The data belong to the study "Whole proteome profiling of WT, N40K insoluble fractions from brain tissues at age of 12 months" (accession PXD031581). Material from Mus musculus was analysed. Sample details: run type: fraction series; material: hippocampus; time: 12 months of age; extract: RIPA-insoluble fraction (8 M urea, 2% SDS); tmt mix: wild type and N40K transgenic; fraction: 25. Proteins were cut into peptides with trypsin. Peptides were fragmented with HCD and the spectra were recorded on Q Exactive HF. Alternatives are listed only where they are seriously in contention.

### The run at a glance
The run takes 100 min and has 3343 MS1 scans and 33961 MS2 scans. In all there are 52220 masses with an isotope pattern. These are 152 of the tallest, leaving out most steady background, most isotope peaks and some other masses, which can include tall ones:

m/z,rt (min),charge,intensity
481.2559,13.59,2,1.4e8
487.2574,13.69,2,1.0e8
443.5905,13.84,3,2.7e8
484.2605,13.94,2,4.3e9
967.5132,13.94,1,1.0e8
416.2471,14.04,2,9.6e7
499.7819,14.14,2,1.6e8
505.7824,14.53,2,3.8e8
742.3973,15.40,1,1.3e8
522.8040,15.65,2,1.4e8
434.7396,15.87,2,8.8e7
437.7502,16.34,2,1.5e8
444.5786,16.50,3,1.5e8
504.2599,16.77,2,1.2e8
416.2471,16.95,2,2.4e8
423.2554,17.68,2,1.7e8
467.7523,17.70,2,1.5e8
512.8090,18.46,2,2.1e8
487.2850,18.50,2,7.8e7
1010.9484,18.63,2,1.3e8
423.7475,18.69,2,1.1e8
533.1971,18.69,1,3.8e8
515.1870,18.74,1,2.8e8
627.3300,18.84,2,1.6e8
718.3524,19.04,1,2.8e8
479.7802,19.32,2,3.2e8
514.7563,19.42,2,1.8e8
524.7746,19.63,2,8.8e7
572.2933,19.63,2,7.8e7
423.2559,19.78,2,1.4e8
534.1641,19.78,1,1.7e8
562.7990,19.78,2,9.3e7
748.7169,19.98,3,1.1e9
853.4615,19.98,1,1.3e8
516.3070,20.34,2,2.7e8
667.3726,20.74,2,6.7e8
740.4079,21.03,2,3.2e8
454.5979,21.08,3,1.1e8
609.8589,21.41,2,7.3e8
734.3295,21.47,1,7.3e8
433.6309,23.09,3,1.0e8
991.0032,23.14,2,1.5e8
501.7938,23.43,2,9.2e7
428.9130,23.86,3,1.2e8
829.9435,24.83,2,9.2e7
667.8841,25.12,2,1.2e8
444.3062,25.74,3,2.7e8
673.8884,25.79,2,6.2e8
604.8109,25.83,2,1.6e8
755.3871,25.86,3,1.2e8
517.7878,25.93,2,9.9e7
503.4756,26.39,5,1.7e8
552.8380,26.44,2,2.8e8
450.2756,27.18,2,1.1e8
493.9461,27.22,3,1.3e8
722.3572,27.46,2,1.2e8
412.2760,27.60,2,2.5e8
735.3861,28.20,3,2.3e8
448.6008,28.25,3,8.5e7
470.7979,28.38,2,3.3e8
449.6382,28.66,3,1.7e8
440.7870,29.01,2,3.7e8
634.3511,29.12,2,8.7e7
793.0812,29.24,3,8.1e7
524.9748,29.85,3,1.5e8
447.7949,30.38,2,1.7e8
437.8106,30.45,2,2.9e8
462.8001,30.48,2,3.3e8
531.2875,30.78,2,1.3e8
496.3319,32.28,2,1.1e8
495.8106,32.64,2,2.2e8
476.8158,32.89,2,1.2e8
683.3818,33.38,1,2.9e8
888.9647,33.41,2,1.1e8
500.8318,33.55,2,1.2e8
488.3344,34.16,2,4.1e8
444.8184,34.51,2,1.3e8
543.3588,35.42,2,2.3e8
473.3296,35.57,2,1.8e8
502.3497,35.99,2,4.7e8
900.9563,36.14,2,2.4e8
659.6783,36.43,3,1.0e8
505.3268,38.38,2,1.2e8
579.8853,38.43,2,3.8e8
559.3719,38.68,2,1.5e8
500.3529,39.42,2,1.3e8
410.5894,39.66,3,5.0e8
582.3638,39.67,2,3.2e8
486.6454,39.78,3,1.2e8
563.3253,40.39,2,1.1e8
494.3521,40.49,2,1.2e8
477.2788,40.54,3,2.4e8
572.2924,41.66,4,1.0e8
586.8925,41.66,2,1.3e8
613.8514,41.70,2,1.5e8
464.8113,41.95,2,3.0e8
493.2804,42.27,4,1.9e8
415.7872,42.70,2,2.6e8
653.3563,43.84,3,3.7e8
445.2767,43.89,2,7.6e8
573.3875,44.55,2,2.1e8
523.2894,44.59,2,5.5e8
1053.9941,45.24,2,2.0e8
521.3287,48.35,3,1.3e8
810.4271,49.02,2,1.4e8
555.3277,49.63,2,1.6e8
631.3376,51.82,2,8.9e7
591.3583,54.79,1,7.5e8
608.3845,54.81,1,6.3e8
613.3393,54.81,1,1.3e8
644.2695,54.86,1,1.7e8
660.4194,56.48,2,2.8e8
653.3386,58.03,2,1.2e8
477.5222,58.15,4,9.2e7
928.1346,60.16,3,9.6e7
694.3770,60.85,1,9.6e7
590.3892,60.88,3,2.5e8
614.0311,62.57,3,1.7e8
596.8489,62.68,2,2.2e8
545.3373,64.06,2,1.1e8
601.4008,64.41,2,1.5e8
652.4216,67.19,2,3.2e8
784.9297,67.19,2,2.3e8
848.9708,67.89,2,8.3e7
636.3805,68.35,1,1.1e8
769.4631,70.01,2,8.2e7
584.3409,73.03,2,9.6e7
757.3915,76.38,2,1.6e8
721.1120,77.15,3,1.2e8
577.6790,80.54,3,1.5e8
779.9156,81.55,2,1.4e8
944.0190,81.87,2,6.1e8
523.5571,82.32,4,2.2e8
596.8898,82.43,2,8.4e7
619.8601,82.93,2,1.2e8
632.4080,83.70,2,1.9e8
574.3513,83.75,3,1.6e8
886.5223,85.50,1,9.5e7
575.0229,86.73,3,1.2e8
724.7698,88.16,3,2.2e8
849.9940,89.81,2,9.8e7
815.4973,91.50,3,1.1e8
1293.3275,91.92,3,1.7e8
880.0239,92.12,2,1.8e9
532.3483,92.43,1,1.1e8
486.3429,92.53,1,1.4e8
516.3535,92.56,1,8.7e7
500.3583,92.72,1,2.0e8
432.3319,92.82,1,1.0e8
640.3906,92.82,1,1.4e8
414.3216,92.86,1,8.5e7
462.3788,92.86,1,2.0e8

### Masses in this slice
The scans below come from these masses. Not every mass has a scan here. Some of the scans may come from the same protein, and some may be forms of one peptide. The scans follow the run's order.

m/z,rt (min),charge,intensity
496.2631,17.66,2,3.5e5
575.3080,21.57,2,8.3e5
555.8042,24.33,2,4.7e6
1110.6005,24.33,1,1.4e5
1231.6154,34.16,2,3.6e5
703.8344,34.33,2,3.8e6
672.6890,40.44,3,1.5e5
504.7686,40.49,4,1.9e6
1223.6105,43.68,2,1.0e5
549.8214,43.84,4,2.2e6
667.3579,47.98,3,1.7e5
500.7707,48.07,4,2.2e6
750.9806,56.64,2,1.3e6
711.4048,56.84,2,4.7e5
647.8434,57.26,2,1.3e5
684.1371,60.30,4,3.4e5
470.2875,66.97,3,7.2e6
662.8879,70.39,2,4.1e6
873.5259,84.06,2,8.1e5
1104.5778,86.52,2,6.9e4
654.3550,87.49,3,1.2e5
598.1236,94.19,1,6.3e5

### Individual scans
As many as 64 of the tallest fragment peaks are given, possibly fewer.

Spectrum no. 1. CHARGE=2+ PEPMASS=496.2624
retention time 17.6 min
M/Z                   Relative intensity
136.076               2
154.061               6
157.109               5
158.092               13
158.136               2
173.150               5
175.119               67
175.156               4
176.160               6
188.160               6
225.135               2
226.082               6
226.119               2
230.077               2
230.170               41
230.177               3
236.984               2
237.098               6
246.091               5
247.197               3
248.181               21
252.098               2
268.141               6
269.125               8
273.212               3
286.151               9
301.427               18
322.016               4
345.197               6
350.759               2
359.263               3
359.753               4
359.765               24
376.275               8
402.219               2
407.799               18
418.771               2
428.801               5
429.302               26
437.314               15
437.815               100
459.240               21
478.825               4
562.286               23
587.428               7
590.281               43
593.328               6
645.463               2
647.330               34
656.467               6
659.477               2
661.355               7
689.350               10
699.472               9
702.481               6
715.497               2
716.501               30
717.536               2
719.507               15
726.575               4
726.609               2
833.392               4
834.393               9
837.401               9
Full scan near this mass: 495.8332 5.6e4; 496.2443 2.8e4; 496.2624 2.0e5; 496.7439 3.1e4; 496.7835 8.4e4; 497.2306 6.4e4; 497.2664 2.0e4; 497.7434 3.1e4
Fragment matches:
- 175.119: y1 +R
- 647.330: y6
- 345.197: b1 +(+229.16)-D
- 402.219: b2 +G
- 459.240: b3 +G
- 590.281: b4 +M
- 689.350: b5 +V
- 157.109: y1-H2O
- 158.092: y1-NH3
- 286.151: y2-NH3
- 562.286: a4
- 661.355: a5
- 246.091: GGM internal
- 230.170: tag ion
Best candidate: (+229.16)-DGGMVQR
Posterior probability: 0.98

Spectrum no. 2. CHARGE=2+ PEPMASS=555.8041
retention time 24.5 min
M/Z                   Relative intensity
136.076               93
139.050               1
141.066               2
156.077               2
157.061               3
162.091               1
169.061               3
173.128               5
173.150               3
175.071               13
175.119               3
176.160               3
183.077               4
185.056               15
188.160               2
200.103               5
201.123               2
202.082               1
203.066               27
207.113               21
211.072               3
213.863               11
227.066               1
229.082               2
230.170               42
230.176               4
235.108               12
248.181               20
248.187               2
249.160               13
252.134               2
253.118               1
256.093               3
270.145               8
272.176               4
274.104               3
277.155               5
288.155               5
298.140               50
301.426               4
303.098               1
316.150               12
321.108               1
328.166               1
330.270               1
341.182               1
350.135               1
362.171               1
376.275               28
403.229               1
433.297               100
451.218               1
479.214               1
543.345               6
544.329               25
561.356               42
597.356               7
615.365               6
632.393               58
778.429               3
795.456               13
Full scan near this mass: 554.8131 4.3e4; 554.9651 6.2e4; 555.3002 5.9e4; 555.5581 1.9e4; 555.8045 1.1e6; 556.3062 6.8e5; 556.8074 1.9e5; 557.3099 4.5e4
Fragment matches:
- 376.275: y1 +K(+229.16)
- 433.297: y2 +G
- 561.356: y3 +Q
- 632.393: y4 +A
- 795.456: y5 +Y
- 203.066: b2 +DS
- 316.150: b3 +L
- 479.214: b4 +Y
- 543.345: y3-H2O
- 544.329: y3-NH3
- 615.365: y4-NH3
- 778.429: y5-NH3
- 185.056: b2-H2O
- 298.140: b3-H2O
- 175.071: a2
- 288.155: a3
- 451.218: a4
- 173.128: SL-CO internal
- 200.103: AQ internal
- 201.123: SL internal
- 207.113: YA-CO internal
- 235.108: YA internal
- 249.160: LY-CO internal
- 277.155: LY internal
- 136.076: imm Y
- 230.170: tag ion
Best candidate: DSLYAQGK(+229.16)
Posterior probability: 0.99

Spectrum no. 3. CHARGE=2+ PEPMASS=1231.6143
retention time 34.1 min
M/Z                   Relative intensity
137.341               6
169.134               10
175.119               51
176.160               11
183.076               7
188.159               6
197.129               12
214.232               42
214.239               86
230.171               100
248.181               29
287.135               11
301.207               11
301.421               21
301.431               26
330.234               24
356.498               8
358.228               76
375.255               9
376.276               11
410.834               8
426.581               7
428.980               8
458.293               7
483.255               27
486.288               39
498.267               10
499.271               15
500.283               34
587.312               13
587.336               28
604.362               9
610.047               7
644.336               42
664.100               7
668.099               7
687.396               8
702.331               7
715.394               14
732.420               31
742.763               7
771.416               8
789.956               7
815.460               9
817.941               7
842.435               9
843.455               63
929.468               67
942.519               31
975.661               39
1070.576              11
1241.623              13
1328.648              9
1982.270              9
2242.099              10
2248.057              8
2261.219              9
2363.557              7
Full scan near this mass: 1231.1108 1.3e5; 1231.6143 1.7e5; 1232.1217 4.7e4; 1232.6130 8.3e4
Fragment matches:
- 175.119: y1 +R
- 500.283: y4 +PVE
- 587.312: y5 +S
- 358.228: b1 +(+229.16)-Q
- 486.288: b2 +Q
- 587.336: b3 +T
- 715.394: b4 +Q
- 843.455: b5 +Q
- 942.519: b6 +V
- 1070.576: b7 +Q
- 287.135: y2-NH3
- 483.255: y4-NH3
- 842.435: y8-CH4SO
- 929.468: y9-CH4SO
- 330.234: a1
- 458.293: a2
- 687.396: a4
- 815.460: a5
- 230.171: tag ion
Best candidate: (+229.16)-QQTQQVQSPVDSATM(+15.99)SPVER picked at isotope +1
Posterior probability: 0.70
Other contenders: (+229.16)-QQTQQVQSP(+15.99)VDSATMSPVER picked at isotope +1 (prob. 0.30)

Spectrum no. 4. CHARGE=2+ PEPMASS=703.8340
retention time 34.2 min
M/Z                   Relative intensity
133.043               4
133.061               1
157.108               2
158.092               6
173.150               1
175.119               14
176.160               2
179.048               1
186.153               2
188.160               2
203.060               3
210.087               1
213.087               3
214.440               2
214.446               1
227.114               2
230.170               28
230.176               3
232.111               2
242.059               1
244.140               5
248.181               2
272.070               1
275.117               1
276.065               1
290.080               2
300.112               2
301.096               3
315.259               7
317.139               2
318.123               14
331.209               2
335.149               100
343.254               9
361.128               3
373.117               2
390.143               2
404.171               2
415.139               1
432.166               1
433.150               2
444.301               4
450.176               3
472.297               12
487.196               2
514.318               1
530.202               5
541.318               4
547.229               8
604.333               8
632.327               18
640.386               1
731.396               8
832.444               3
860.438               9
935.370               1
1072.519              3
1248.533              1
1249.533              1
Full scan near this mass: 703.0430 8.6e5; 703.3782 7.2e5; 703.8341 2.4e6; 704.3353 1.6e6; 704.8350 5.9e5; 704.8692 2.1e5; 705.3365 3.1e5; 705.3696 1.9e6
Fragment matches:
- 175.119: y1 +R
- 335.149: y2 +C(+57.02)
- 450.176: y3 +N(+0.98)
- 547.229: y4 +P
- 935.370: y7 +C(+57.02)VE
- 343.254: b1 +(+229.16)-L
- 472.297: b2 +E
- 632.327: b3 +C(+57.02)
- 731.396: b4 +V
- 860.438: b5 +E
- 1072.519: b7 +PN(+0.98)
- 157.108: y1-H2O
- 158.092: y1-NH3
- 317.139: y2-H2O
- 318.123: y2-NH3
- 432.166: y3-H2O
- 433.150: y3-NH3
- 530.202: y4-NH3
- 315.259: a1
- 444.301: a2
- 604.333: a3
- 832.444: a5
- 213.087: PN(+0.98) internal
- 272.070: EC(+57.02)-H2O internal
- 276.065: N(+0.98)C(+57.02) internal
- 290.080: EC(+57.02) internal
- 373.117: PN(+0.98)C(+57.02) internal
- 133.043: imm C(cam)
- 230.170: tag ion
Best candidate: (+229.16)-LEC(+57.02)VEPN(+0.98)C(+57.02)R
Posterior probability: 0.99

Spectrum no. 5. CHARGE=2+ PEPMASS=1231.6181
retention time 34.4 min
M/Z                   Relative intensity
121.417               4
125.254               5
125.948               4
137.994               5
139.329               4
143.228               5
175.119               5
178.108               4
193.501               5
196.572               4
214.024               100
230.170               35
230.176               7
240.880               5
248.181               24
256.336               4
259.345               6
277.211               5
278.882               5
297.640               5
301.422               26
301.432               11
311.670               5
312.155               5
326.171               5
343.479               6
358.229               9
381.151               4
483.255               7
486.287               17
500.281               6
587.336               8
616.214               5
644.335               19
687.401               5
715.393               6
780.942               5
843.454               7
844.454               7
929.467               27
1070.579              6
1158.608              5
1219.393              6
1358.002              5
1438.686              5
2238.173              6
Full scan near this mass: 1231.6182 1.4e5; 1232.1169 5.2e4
Fragment matches:
- 175.119: y1 +R
- 500.281: y4 +PVE
- 358.229: b1 +(+229.16)-Q
- 486.287: b2 +Q
- 587.336: b3 +T
- 715.393: b4 +Q
- 843.454: b5 +Q
- 1070.579: b7 +VQ
- 483.255: y4-NH3
- 929.467: y9-CH4SO
- 687.401: a4
- 230.170: tag ion
- 844.454: b5 13C
Best candidate: (+229.16)-QQTQQVQSPVDSATM(+15.99)SPVER picked at isotope +1
Posterior probability: 0.70
Other contenders: (+229.16)-QQTQQVQSP(+15.99)VDSATMSPVER picked at isotope +1 (prob. 0.20)

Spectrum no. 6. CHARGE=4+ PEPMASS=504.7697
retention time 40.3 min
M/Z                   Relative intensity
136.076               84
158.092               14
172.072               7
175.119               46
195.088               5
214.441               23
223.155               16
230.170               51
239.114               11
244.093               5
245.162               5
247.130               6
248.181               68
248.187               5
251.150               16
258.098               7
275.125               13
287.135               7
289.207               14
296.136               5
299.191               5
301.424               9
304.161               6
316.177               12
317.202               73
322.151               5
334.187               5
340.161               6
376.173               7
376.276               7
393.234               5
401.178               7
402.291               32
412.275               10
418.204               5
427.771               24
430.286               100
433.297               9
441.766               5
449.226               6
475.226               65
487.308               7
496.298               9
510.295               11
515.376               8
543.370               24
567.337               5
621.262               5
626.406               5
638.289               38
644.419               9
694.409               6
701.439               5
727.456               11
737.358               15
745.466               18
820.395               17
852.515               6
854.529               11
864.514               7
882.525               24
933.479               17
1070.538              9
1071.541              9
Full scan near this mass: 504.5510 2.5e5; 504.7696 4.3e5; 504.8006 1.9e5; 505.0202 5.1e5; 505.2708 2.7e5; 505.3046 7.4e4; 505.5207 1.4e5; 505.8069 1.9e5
Fragment matches:
- 175.119: y1 +R
- 304.161: y2 +E
- 418.204: y3 +N
- 475.226: y4 +G
- 638.289: y5 +Y
- 737.358: y6 +V
- 317.202: b1 +(+229.16)-S
- 430.286: b2 +L
- 543.370: b3 +I
- 644.419: b4 +T
- 745.466: b5 +T
- 882.525: b6 +H
- 441.766: b6^2+
- 510.295: b7^2+ +H
- 158.092: y1-NH3
- 287.135: y2-NH3
- 401.178: y3-NH3
- 621.262: y5-NH3
- 820.395: y7-CH4SO
- 933.479: y8-CH4SO
- 1070.538: y9-CH4SO
- 412.275: b2-H2O
- 626.406: b4-H2O
- 727.456: b5-H2O
- 864.514: b6-H2O
- 289.207: a1
- 402.291: a2
- 515.376: a3
- 854.529: a6
- 172.072: GN internal
- 223.155: HL-CO internal
- 239.114: TH internal
- 244.093: NE internal
- 247.130: HH-CO internal
- 251.150: HL internal
- 275.125: HH internal
- 322.151: TTH-H2O internal
- 340.161: TTH internal
- 376.173: THH internal
- 136.076: imm Y
- 230.170: tag ion
- 1071.541: y9-CH4SO 13C
Best candidate: (+229.16)-SLITTHHLM(+15.99)VYGNER
Posterior probability: 0.99

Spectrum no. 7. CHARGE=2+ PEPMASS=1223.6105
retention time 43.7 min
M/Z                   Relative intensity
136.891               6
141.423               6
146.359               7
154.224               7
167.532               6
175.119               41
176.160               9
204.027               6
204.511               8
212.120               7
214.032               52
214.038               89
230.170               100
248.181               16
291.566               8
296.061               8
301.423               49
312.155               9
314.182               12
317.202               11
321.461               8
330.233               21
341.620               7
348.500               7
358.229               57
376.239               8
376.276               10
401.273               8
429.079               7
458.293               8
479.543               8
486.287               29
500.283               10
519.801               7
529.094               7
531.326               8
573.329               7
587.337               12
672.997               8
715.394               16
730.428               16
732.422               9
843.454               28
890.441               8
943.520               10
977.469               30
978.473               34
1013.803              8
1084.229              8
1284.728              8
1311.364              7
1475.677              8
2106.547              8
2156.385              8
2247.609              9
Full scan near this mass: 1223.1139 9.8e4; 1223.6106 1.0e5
Fragment matches:
- 175.119: y1 +R
- 500.283: y4 +PVE
- 890.441: y8
- 977.469: y9 +S
- 358.229: b1 +(+229.16)-Q
- 486.287: b2 +Q
- 587.337: b3 +T
- 715.394: b4 +Q
- 843.454: b5 +Q
- 330.233: a1
- 458.293: a2
- 312.155: PVD internal
- 230.170: tag ion
- 978.473: y9 13C
Best candidate: (+229.16)-QQTQQVQ(+0.98)SPVDSATMSPVER
Posterior probability: 0.60
Other contenders: (+229.16)-QQTQQVQSPVDSATMSPVER picked at isotope +1 (prob. 0.25)

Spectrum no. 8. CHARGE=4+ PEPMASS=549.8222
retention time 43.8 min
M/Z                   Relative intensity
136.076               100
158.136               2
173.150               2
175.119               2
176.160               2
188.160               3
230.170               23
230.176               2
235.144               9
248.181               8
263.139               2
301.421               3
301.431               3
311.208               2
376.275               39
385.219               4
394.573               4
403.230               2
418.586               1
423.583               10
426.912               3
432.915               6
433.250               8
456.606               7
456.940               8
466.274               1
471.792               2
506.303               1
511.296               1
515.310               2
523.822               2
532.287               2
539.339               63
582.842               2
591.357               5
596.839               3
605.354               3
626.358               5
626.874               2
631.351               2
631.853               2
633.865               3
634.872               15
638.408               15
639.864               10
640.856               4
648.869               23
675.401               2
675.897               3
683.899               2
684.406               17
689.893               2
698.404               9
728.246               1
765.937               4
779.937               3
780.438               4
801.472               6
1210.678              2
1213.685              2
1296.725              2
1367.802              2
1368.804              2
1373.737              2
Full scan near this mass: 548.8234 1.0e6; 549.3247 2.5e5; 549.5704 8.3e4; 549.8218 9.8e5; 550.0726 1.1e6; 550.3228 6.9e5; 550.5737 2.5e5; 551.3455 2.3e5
Fragment matches:
- 376.275: y1 +K(+229.16)
- 539.339: y2 +Y
- 638.408: y3 +V
- 801.472: y4 +Y
- 523.822: b5^2+
- 605.354: b6^2+ +Y
- 1296.725: b7 +S
- 648.869: b7^2+
- 432.915: b7^3+
- 698.404: b8^2+ +V
- 779.937: b9^2+ +Y
- 471.792: b4-NH3^2+
- 515.310: b5-NH3^2+
- 596.839: b6-NH3^2+
- 639.864: b7-H2O^2+
- 689.893: b8-NH3^2+
- 235.144: VY-CO internal
- 263.139: VY internal
- 136.076: imm Y
- 230.170: tag ion
- 433.250: b7^3+ 13C
- 780.438: b9^2+ 13C
Best candidate: (+229.16)-SRK(+229.16)ESYSVYVYK(+229.16)
Posterior probability: 0.99

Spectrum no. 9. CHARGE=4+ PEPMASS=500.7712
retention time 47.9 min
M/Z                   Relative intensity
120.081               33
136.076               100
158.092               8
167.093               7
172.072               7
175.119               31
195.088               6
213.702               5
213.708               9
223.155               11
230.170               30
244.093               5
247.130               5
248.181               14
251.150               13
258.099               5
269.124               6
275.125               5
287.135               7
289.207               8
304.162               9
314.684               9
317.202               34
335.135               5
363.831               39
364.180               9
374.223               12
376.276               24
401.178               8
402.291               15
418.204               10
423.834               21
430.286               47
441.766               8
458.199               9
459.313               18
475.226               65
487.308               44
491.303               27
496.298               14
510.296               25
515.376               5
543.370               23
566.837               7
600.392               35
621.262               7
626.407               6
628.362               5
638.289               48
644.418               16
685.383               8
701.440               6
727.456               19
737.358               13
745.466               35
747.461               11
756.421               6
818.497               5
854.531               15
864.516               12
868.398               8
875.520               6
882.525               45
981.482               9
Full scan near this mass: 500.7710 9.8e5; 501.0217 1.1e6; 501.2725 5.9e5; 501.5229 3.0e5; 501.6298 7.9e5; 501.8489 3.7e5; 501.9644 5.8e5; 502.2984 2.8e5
Relative to scan 6, the neutral mass is about 15.99 Da lighter. Shared peaks include that scan's b6^2+, b7^2+, y1, y2, y3, y4, y5 and y6.
Fragment matches:
- 175.119: y1 +R
- 304.162: y2 +E
- 418.204: y3 +N
- 475.226: y4 +G
- 638.289: y5 +Y
- 737.358: y6 +V
- 868.398: y7 +M
- 981.482: y8 +L
- 317.202: b1 +(+229.16)-S
- 430.286: b2 +L
- 543.370: b3 +I
- 644.418: b4 +T
- 745.466: b5 +T
- 882.525: b6 +H
- 441.766: b6^2+
- 510.296: b7^2+ +H
- 566.837: b8^2+ +L
- 158.092: y1-NH3
- 287.135: y2-NH3
- 401.178: y3-NH3
- 458.199: y4-NH3
- 621.262: y5-NH3
- 626.407: b4-H2O
- 727.456: b5-H2O
- 864.516: b6-H2O
- 289.207: a1
- 402.291: a2
- 515.376: a3
- 854.531: a6
- 172.072: GN internal
- 223.155: HL-CO internal
- 244.093: NE internal
- 247.130: HH-CO internal
- 251.150: HL internal
- 275.125: HH internal
- 335.135: YGN internal
- 136.076: imm Y
- 230.170: tag ion
Best candidate: (+229.16)-SLITTHHLMVYGNER
Posterior probability: 0.99

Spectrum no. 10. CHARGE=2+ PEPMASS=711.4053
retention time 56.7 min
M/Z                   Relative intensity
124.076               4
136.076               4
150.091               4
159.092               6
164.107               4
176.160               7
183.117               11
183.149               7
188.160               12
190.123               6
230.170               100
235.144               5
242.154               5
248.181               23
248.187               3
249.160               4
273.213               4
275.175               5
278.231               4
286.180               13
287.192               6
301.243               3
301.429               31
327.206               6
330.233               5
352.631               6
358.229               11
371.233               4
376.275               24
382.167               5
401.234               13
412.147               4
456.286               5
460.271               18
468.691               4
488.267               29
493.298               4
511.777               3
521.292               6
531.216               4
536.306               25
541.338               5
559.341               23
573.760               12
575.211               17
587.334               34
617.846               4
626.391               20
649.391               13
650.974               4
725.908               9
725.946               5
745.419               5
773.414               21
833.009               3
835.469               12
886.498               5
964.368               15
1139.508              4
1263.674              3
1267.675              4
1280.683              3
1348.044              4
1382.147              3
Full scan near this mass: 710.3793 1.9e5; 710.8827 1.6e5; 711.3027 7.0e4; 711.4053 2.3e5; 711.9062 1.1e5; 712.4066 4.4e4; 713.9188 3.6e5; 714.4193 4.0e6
Fragment matches:
- 376.275: y1 +K(+229.16)
- 536.306: y2 +C(+57.02)
- 649.391: y3 +L
- 835.469: y4 +W
- 287.192: b1 +(+229.16)-G
- 401.234: b2 +N
- 488.267: b3 +S
- 587.334: b4 +V
- 773.414: b5 +W
- 886.498: b6 +L
- 460.271: a3
- 559.341: a4
- 745.419: a5
- 159.092: imm W
- 230.170: tag ion
Best candidate: (+229.16)-GNSVWLC(+57.02)K(+229.16)
Posterior probability: 0.99

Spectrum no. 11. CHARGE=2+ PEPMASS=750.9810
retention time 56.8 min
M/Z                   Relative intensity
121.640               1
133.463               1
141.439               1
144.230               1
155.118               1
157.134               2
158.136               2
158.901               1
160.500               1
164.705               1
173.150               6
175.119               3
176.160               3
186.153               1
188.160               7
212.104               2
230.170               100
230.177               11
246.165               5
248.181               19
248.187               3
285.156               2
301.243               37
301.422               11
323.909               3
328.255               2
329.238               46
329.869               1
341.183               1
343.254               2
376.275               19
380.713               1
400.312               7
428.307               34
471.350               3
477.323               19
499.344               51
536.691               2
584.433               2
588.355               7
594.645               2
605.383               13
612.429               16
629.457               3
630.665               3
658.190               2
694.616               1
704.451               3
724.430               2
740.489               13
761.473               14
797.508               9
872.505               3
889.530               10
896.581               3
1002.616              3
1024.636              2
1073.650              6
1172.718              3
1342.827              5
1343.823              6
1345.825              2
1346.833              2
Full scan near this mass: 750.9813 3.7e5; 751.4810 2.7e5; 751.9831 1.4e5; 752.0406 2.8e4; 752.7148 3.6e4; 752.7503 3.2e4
Fragment matches:
- 376.275: y1 +K(+229.16)
- 477.323: y2 +T
- 605.383: y3 +Q
- 704.451: y4 +V
- 761.473: y5 +G
- 889.530: y6 +Q
- 1002.616: y7 +I
- 1073.650: y8 +A
- 1172.718: y9 +V
- 329.238: b1 +(+229.16)-V
- 428.307: b2 +V
- 499.344: b3 +A
- 612.429: b4 +I
- 740.489: b5 +Q
- 797.508: b6 +G
- 896.581: b7 +V
- 1024.636: b8 +Q
- 588.355: y3-NH3
- 872.505: y6-NH3
- 301.243: a1
- 400.312: a2
- 471.350: a3
- 584.433: a4
- 285.156: QGV internal
- 230.170: tag ion
Best candidate: (+229.16)-VVAIQGVQTK(+229.16)
Posterior probability: 0.99

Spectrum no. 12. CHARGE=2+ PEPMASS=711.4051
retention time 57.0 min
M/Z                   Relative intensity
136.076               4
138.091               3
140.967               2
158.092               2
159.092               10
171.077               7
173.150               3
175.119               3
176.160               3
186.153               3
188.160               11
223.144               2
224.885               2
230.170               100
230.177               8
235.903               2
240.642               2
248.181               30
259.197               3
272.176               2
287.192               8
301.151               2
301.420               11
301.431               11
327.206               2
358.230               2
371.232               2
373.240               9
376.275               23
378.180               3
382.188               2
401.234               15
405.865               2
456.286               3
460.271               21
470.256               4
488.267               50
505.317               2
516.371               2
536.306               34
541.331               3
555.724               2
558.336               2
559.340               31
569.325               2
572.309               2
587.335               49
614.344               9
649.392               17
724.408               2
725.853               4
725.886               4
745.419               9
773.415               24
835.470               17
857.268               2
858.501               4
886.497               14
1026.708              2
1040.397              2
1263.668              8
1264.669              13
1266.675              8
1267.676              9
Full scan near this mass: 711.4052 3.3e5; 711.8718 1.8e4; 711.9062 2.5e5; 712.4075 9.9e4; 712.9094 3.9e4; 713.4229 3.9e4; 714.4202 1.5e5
Same precursor as scan 10 and at about the same time. The peaks in common include that scan's b3, b4, b5, b6, y1, y2, y3 and y4.
Fragment matches:
- 376.275: y1 +K(+229.16)
- 536.306: y2 +C(+57.02)
- 649.392: y3 +L
- 835.470: y4 +W
- 287.192: b1 +(+229.16)-G
- 401.234: b2 +N
- 488.267: b3 +S
- 587.335: b4 +V
- 773.415: b5 +W
- 886.497: b6 +L
- 470.256: b3-H2O
- 569.325: b4-H2O
- 259.197: a1
- 373.240: a2
- 460.271: a3
- 559.340: a4
- 745.419: a5
- 858.501: a6
- 301.151: NSV internal
- 159.092: imm W
- 230.170: tag ion
Best candidate: (+229.16)-GNSVWLC(+57.02)K(+229.16)
Posterior probability: 0.99

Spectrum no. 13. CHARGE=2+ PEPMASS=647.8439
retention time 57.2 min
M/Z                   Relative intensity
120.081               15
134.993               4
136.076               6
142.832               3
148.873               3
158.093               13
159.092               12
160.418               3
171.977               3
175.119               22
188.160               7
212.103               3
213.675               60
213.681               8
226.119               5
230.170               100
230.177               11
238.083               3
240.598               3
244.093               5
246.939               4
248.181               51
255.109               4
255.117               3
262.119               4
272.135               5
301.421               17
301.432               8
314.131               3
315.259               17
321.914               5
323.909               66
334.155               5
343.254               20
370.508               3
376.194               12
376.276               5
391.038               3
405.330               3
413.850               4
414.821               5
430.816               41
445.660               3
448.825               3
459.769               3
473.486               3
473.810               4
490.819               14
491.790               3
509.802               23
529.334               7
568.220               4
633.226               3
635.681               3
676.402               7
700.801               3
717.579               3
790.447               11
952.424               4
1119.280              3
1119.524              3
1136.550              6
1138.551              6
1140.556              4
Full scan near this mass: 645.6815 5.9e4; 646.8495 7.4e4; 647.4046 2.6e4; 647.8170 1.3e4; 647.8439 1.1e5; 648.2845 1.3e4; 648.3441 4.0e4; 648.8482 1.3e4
Fragment matches:
- 175.119: y1 +R
- 376.194: y3 +SN
- 952.424: y7
- 343.254: b1 +(+229.16)-I
- 529.334: b2 +W
- 676.402: b3 +F
- 790.447: b4 +N
- 158.093: y1-NH3
- 272.135: y2-NH3
- 315.259: a1
- 120.081: imm F
- 159.092: imm W
- 230.170: tag ion
Best candidate: (+229.16)-IWFNESNR
Posterior probability: 0.98

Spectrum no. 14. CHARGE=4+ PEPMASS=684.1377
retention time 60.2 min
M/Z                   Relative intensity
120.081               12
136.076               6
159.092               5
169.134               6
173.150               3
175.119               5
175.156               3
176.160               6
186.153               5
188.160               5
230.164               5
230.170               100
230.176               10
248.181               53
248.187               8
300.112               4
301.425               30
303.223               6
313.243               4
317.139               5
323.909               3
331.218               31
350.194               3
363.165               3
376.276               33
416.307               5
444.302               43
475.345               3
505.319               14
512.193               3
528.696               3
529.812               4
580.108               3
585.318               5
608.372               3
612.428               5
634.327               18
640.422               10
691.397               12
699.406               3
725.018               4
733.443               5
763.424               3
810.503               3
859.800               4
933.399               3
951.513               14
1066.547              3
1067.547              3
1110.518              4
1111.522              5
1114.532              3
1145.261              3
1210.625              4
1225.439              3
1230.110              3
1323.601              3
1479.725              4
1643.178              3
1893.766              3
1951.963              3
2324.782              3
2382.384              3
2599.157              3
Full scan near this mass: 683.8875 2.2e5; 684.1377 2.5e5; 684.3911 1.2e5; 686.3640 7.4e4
Fragment matches:
- 376.276: y1 +K(+229.16)
- 505.319: y2 +E
- 691.397: y3 +W
- 951.513: y5 +PY
- 634.327: y7^2+ +C(+57.02)R
- 1479.725: y9 +PD
- 331.218: b1 +(+229.16)-T
- 444.302: b2 +L
- 640.422: b4 +PV
- 733.443: b9^2+
- 303.223: a1
- 416.307: a2
- 612.428: a4
- 810.503: PVQQK(+229.16) internal
- 136.076: imm Y
- 159.092: imm W
- 230.170: tag ion
Best candidate: (+229.16)-TLPVQQK(+229.16)PDC(+57.02)RPYWEK(+229.16) picked at isotope +1
Posterior probability: 0.99

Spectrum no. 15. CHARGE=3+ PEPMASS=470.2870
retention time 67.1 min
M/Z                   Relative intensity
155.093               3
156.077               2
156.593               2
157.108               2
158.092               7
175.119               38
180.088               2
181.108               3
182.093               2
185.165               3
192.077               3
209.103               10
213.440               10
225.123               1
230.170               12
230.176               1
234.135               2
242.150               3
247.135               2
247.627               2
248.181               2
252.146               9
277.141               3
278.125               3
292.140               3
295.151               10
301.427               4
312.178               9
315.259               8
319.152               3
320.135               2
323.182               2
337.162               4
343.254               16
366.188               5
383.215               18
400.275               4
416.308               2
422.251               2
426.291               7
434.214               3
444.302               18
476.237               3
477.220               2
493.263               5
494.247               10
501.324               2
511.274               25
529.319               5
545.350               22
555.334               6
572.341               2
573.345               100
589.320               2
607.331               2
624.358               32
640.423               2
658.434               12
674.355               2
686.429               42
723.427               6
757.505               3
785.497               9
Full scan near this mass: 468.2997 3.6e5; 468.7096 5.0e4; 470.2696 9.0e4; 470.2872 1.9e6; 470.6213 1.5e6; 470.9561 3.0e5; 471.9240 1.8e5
Fragment matches:
- 175.119: y1 +R
- 312.178: y2 +H
- 156.593: y2^2+
- 383.215: y3 +A
- 511.274: y4 +Q
- 624.358: y5 +L
- 723.427: y6 +V
- 343.254: b1 +(+229.16)-L
- 444.302: b2 +T
- 573.345: b3 +E
- 686.429: b4 +L
- 785.497: b5 +V
- 157.108: y1-H2O
- 158.092: y1-NH3
- 295.151: y2-NH3
- 366.188: y3-NH3
- 493.263: y4-H2O
- 494.247: y4-NH3
- 247.627: y4-NH3^2+
- 607.331: y5-NH3
- 426.291: b2-H2O
- 555.334: b3-H2O
- 315.259: a1
- 416.308: a2
- 545.350: a3
- 658.434: a4
- 757.505: a5
- 181.108: AH-CO internal
- 209.103: AH internal
- 242.150: LQ internal
- 337.162: QAH internal
- 230.170: tag ion
Best candidate: (+229.16)-LTELVLQAHR
Posterior probability: 0.99

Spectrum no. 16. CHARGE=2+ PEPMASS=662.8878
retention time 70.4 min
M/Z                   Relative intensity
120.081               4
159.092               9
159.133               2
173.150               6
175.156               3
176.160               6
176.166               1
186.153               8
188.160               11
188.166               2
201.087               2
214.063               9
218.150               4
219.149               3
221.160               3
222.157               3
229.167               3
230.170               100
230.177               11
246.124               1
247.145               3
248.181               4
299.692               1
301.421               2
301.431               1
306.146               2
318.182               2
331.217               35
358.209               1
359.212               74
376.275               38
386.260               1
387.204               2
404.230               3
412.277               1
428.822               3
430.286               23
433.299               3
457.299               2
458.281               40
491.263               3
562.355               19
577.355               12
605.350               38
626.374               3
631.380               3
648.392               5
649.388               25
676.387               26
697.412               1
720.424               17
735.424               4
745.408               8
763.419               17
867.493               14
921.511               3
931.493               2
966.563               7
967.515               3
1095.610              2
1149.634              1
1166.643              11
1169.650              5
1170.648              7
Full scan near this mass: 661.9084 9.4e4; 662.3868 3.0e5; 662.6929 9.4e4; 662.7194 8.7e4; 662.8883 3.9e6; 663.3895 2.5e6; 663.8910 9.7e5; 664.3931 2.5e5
Fragment matches:
- 376.275: y1 +K(+229.16)
- 562.355: y2 +W
- 649.388: y3 +S
- 720.424: y4 +A
- 867.493: y5 +F
- 966.563: y6 +V
- 359.212: b1 +(+229.16)-E
- 458.281: b2 +V
- 605.350: b3 +F
- 676.387: b4 +A
- 763.419: b5 +S
- 631.380: y3-H2O
- 745.408: b5-H2O
- 931.493: b6-H2O
- 331.217: a1
- 430.286: a2
- 577.355: a3
- 648.392: a4
- 735.424: a5
- 219.149: VF-CO internal
- 247.145: VF internal
- 306.146: FAS internal
- 318.182: VFA internal
- 120.081: imm F
- 159.092: imm W
- 230.170: tag ion
Best candidate: (+229.16)-EVFASWK(+229.16)
Posterior probability: 0.99

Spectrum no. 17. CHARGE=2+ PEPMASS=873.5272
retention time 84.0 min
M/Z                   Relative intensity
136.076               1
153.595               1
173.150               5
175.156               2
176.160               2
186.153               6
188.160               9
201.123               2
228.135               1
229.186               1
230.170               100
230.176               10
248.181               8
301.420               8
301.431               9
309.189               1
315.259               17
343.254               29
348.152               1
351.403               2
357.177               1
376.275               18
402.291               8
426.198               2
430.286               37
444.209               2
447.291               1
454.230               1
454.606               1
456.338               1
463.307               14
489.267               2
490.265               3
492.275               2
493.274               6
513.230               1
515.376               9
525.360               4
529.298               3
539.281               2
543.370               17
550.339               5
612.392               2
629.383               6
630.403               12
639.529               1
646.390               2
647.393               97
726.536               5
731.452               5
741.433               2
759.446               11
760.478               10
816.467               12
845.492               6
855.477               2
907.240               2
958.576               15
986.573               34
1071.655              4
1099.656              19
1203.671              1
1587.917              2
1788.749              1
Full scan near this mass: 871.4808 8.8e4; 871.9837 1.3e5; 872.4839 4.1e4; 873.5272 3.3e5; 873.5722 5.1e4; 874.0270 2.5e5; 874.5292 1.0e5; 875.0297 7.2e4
Fragment matches:
- 376.275: y1 +K(+229.16)
- 463.307: y2 +S
- 550.339: y3 +S
- 647.393: y4 +P
- 760.478: y5 +I
- 1203.671: y10
- 343.254: b1 +(+229.16)-L
- 430.286: b2 +S
- 543.370: b3 +L
- 630.403: b4 +S
- 759.446: b5 +E
- 816.467: b6 +G
- 986.573: b8 +GL
- 1099.656: b9 +I
- 629.383: y4-H2O
- 525.360: b3-H2O
- 612.392: b4-H2O
- 741.433: b5-H2O
- 855.477: b7-H2O
- 315.259: a1
- 402.291: a2
- 515.376: a3
- 731.452: a5
- 958.576: a8
- 1071.655: a9
- 201.123: SL internal
- 228.135: GGL internal
- 357.177: EGGL internal
- 230.170: tag ion
Best candidate: (+229.16)-LSLSEGGLIPSSK(+229.16)
Posterior probability: 0.99

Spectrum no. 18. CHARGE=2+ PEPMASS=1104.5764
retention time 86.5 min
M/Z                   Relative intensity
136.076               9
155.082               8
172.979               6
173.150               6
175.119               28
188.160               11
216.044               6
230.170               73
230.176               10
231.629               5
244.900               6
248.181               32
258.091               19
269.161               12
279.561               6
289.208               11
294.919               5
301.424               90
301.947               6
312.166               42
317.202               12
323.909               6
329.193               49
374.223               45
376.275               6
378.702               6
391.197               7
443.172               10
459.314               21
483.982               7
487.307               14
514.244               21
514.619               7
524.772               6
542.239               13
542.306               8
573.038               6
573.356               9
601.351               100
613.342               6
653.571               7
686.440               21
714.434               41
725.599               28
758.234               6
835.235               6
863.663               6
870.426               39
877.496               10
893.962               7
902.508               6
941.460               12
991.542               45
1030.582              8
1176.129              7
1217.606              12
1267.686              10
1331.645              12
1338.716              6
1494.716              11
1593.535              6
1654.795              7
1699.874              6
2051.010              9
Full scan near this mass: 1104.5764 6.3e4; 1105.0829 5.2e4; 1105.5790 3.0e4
Fragment matches:
- 175.119: y1 +R
- 329.193: y3 +PG
- 542.306: y6 +GGV
- 613.342: y7 +A
- 870.426: y9 +PC(+57.02)
- 941.460: y10 +A
- 1217.606: y12 +LY
- 1331.645: y13 +N
- 1494.716: y14 +Y
- 317.202: b1 +(+229.16)-S
- 374.223: b2 +G
- 487.307: b3 +L
- 601.351: b4 +N
- 714.434: b5 +I
- 877.496: b6 +Y
- 991.542: b7 +N
- 1267.686: b9 +LY
- 1338.716: b10 +A
- 312.166: y3-NH3
- 289.208: a1
- 459.314: a3
- 573.356: a4
- 686.440: a5
- 155.082: PG internal
- 258.091: PC(+57.02) internal
- 391.197: NIY internal
- 443.172: PC(+57.02)AGG internal
- 542.239: PC(+57.02)AGGV internal
- 136.076: imm Y
- 230.170: tag ion
Best candidate: (+229.16)-SGLNIYNLYAPC(+57.02)AGGVPGR
Posterior probability: 0.99

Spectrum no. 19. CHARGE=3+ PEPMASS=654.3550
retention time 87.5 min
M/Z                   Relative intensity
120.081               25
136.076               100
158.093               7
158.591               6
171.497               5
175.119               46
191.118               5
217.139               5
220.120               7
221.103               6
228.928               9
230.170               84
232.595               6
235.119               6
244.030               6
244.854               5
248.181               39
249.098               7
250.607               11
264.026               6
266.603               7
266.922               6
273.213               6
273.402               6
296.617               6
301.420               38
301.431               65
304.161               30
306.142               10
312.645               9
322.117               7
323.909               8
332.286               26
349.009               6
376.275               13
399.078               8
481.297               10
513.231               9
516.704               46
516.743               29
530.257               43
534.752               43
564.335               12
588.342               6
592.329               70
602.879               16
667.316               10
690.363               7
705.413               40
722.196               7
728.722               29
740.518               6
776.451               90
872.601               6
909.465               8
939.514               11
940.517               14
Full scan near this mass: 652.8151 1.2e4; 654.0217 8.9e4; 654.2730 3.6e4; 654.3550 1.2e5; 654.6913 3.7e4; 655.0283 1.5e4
Fragment matches:
- 175.119: y1 +R
- 304.161: y2 +E
- 530.257: y4 +PE
- 667.316: y5 +H
- 592.329: b3 +(+229.16)-SFQ
- 705.413: b4 +L
- 776.451: b5 +A
- 939.514: b6 +Y
- 158.093: y1-NH3
- 513.231: y4-NH3
- 564.335: a3
- 235.119: HP internal
- 120.081: imm F
- 136.076: imm Y
- 230.170: tag ion
- 940.517: b6 13C
Best candidate: (+229.16)-SFQLAYLLQHPEER picked at isotope +1
Posterior probability: 0.98

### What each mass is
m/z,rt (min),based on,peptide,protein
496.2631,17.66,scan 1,(+229.16)-DGGMVQR,Clec16a
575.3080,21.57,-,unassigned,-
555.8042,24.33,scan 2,DSLYAQGK(+229.16),Rpl36a
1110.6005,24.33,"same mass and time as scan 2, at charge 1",DSLYAQGK(+229.16),Rpl36a
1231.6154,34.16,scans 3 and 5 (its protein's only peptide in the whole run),(+229.16)-QQTQQVQSPVDSATM(+15.99)SPVER picked at isotope +1 (site uncertain),Rasal2 (rests on one peptide)
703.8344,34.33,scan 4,(+229.16)-LEC(+57.02)VEPN(+0.98)C(+57.02)R,Rpl36a
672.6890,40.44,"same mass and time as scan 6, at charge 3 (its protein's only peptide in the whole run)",(+229.16)-SLITTHHLM(+15.99)VYGNER,Picalm (rests on one peptide)
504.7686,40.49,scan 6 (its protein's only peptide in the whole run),(+229.16)-SLITTHHLM(+15.99)VYGNER,Picalm (rests on one peptide)
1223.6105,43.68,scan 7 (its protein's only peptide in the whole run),(+229.16)-QQTQQVQ(+0.98)SPVDSATMSPVER (uncertain),Rasal2 (rests on one peptide)
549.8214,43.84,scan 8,(+229.16)-SRK(+229.16)ESYSVYVYK(+229.16),H2bc4 (or a close relative)
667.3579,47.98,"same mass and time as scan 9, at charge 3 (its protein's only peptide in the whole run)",(+229.16)-SLITTHHLMVYGNER,Picalm (rests on one peptide)
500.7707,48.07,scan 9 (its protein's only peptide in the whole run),(+229.16)-SLITTHHLMVYGNER,Picalm (rests on one peptide)
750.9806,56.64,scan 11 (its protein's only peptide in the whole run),(+229.16)-VVAIQGVQTK(+229.16),Fgf13 (rests on one peptide)
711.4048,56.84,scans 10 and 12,(+229.16)-GNSVWLC(+57.02)K(+229.16),Arap2
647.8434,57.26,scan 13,(+229.16)-IWFNESNR,Arap2
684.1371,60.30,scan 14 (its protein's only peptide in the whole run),(+229.16)-TLPVQQK(+229.16)PDC(+57.02)RPYWEK(+229.16) picked at isotope +1,Fto (rests on one peptide)
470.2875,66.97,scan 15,(+229.16)-LTELVLQAHR,Rab15
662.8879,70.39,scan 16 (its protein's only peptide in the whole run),(+229.16)-EVFASWK(+229.16),Rasal2 (rests on one peptide)
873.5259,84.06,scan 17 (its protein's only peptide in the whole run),(+229.16)-LSLSEGGLIPSSK(+229.16),Chmp7 (rests on one peptide)
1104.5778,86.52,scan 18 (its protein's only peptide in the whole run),(+229.16)-SGLNIYNLYAPC(+57.02)AGGVPGR,Ctsa (rests on one peptide)
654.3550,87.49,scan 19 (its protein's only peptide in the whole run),(+229.16)-SFQLAYLLQHPEER picked at isotope +1,Sh2d5 (rests on one peptide)
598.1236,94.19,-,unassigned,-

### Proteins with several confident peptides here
- Scans 2 and 4: 2 peptides of Large ribosomal subunit protein eL42 (Rpl36a, P83882). These scans cover residues 31-38 and 70-78 of its 106 residues.
- Scans 3, 5, 7 and 16: 2 peptides of RAS protein activator like 2 (Rasal2, E9PW37). These scans cover residues 598-604 and 1086-1105 of its 1286 residues.
- Scans 10, 12 and 13: 2 peptides of Arf-GAP with Rho-GAP domain, ANK repeat and PH domain-containing protein 2 (Arap2, Q8BZ05). These scans cover residues 607-614 and 689-696 of its 1703 residues.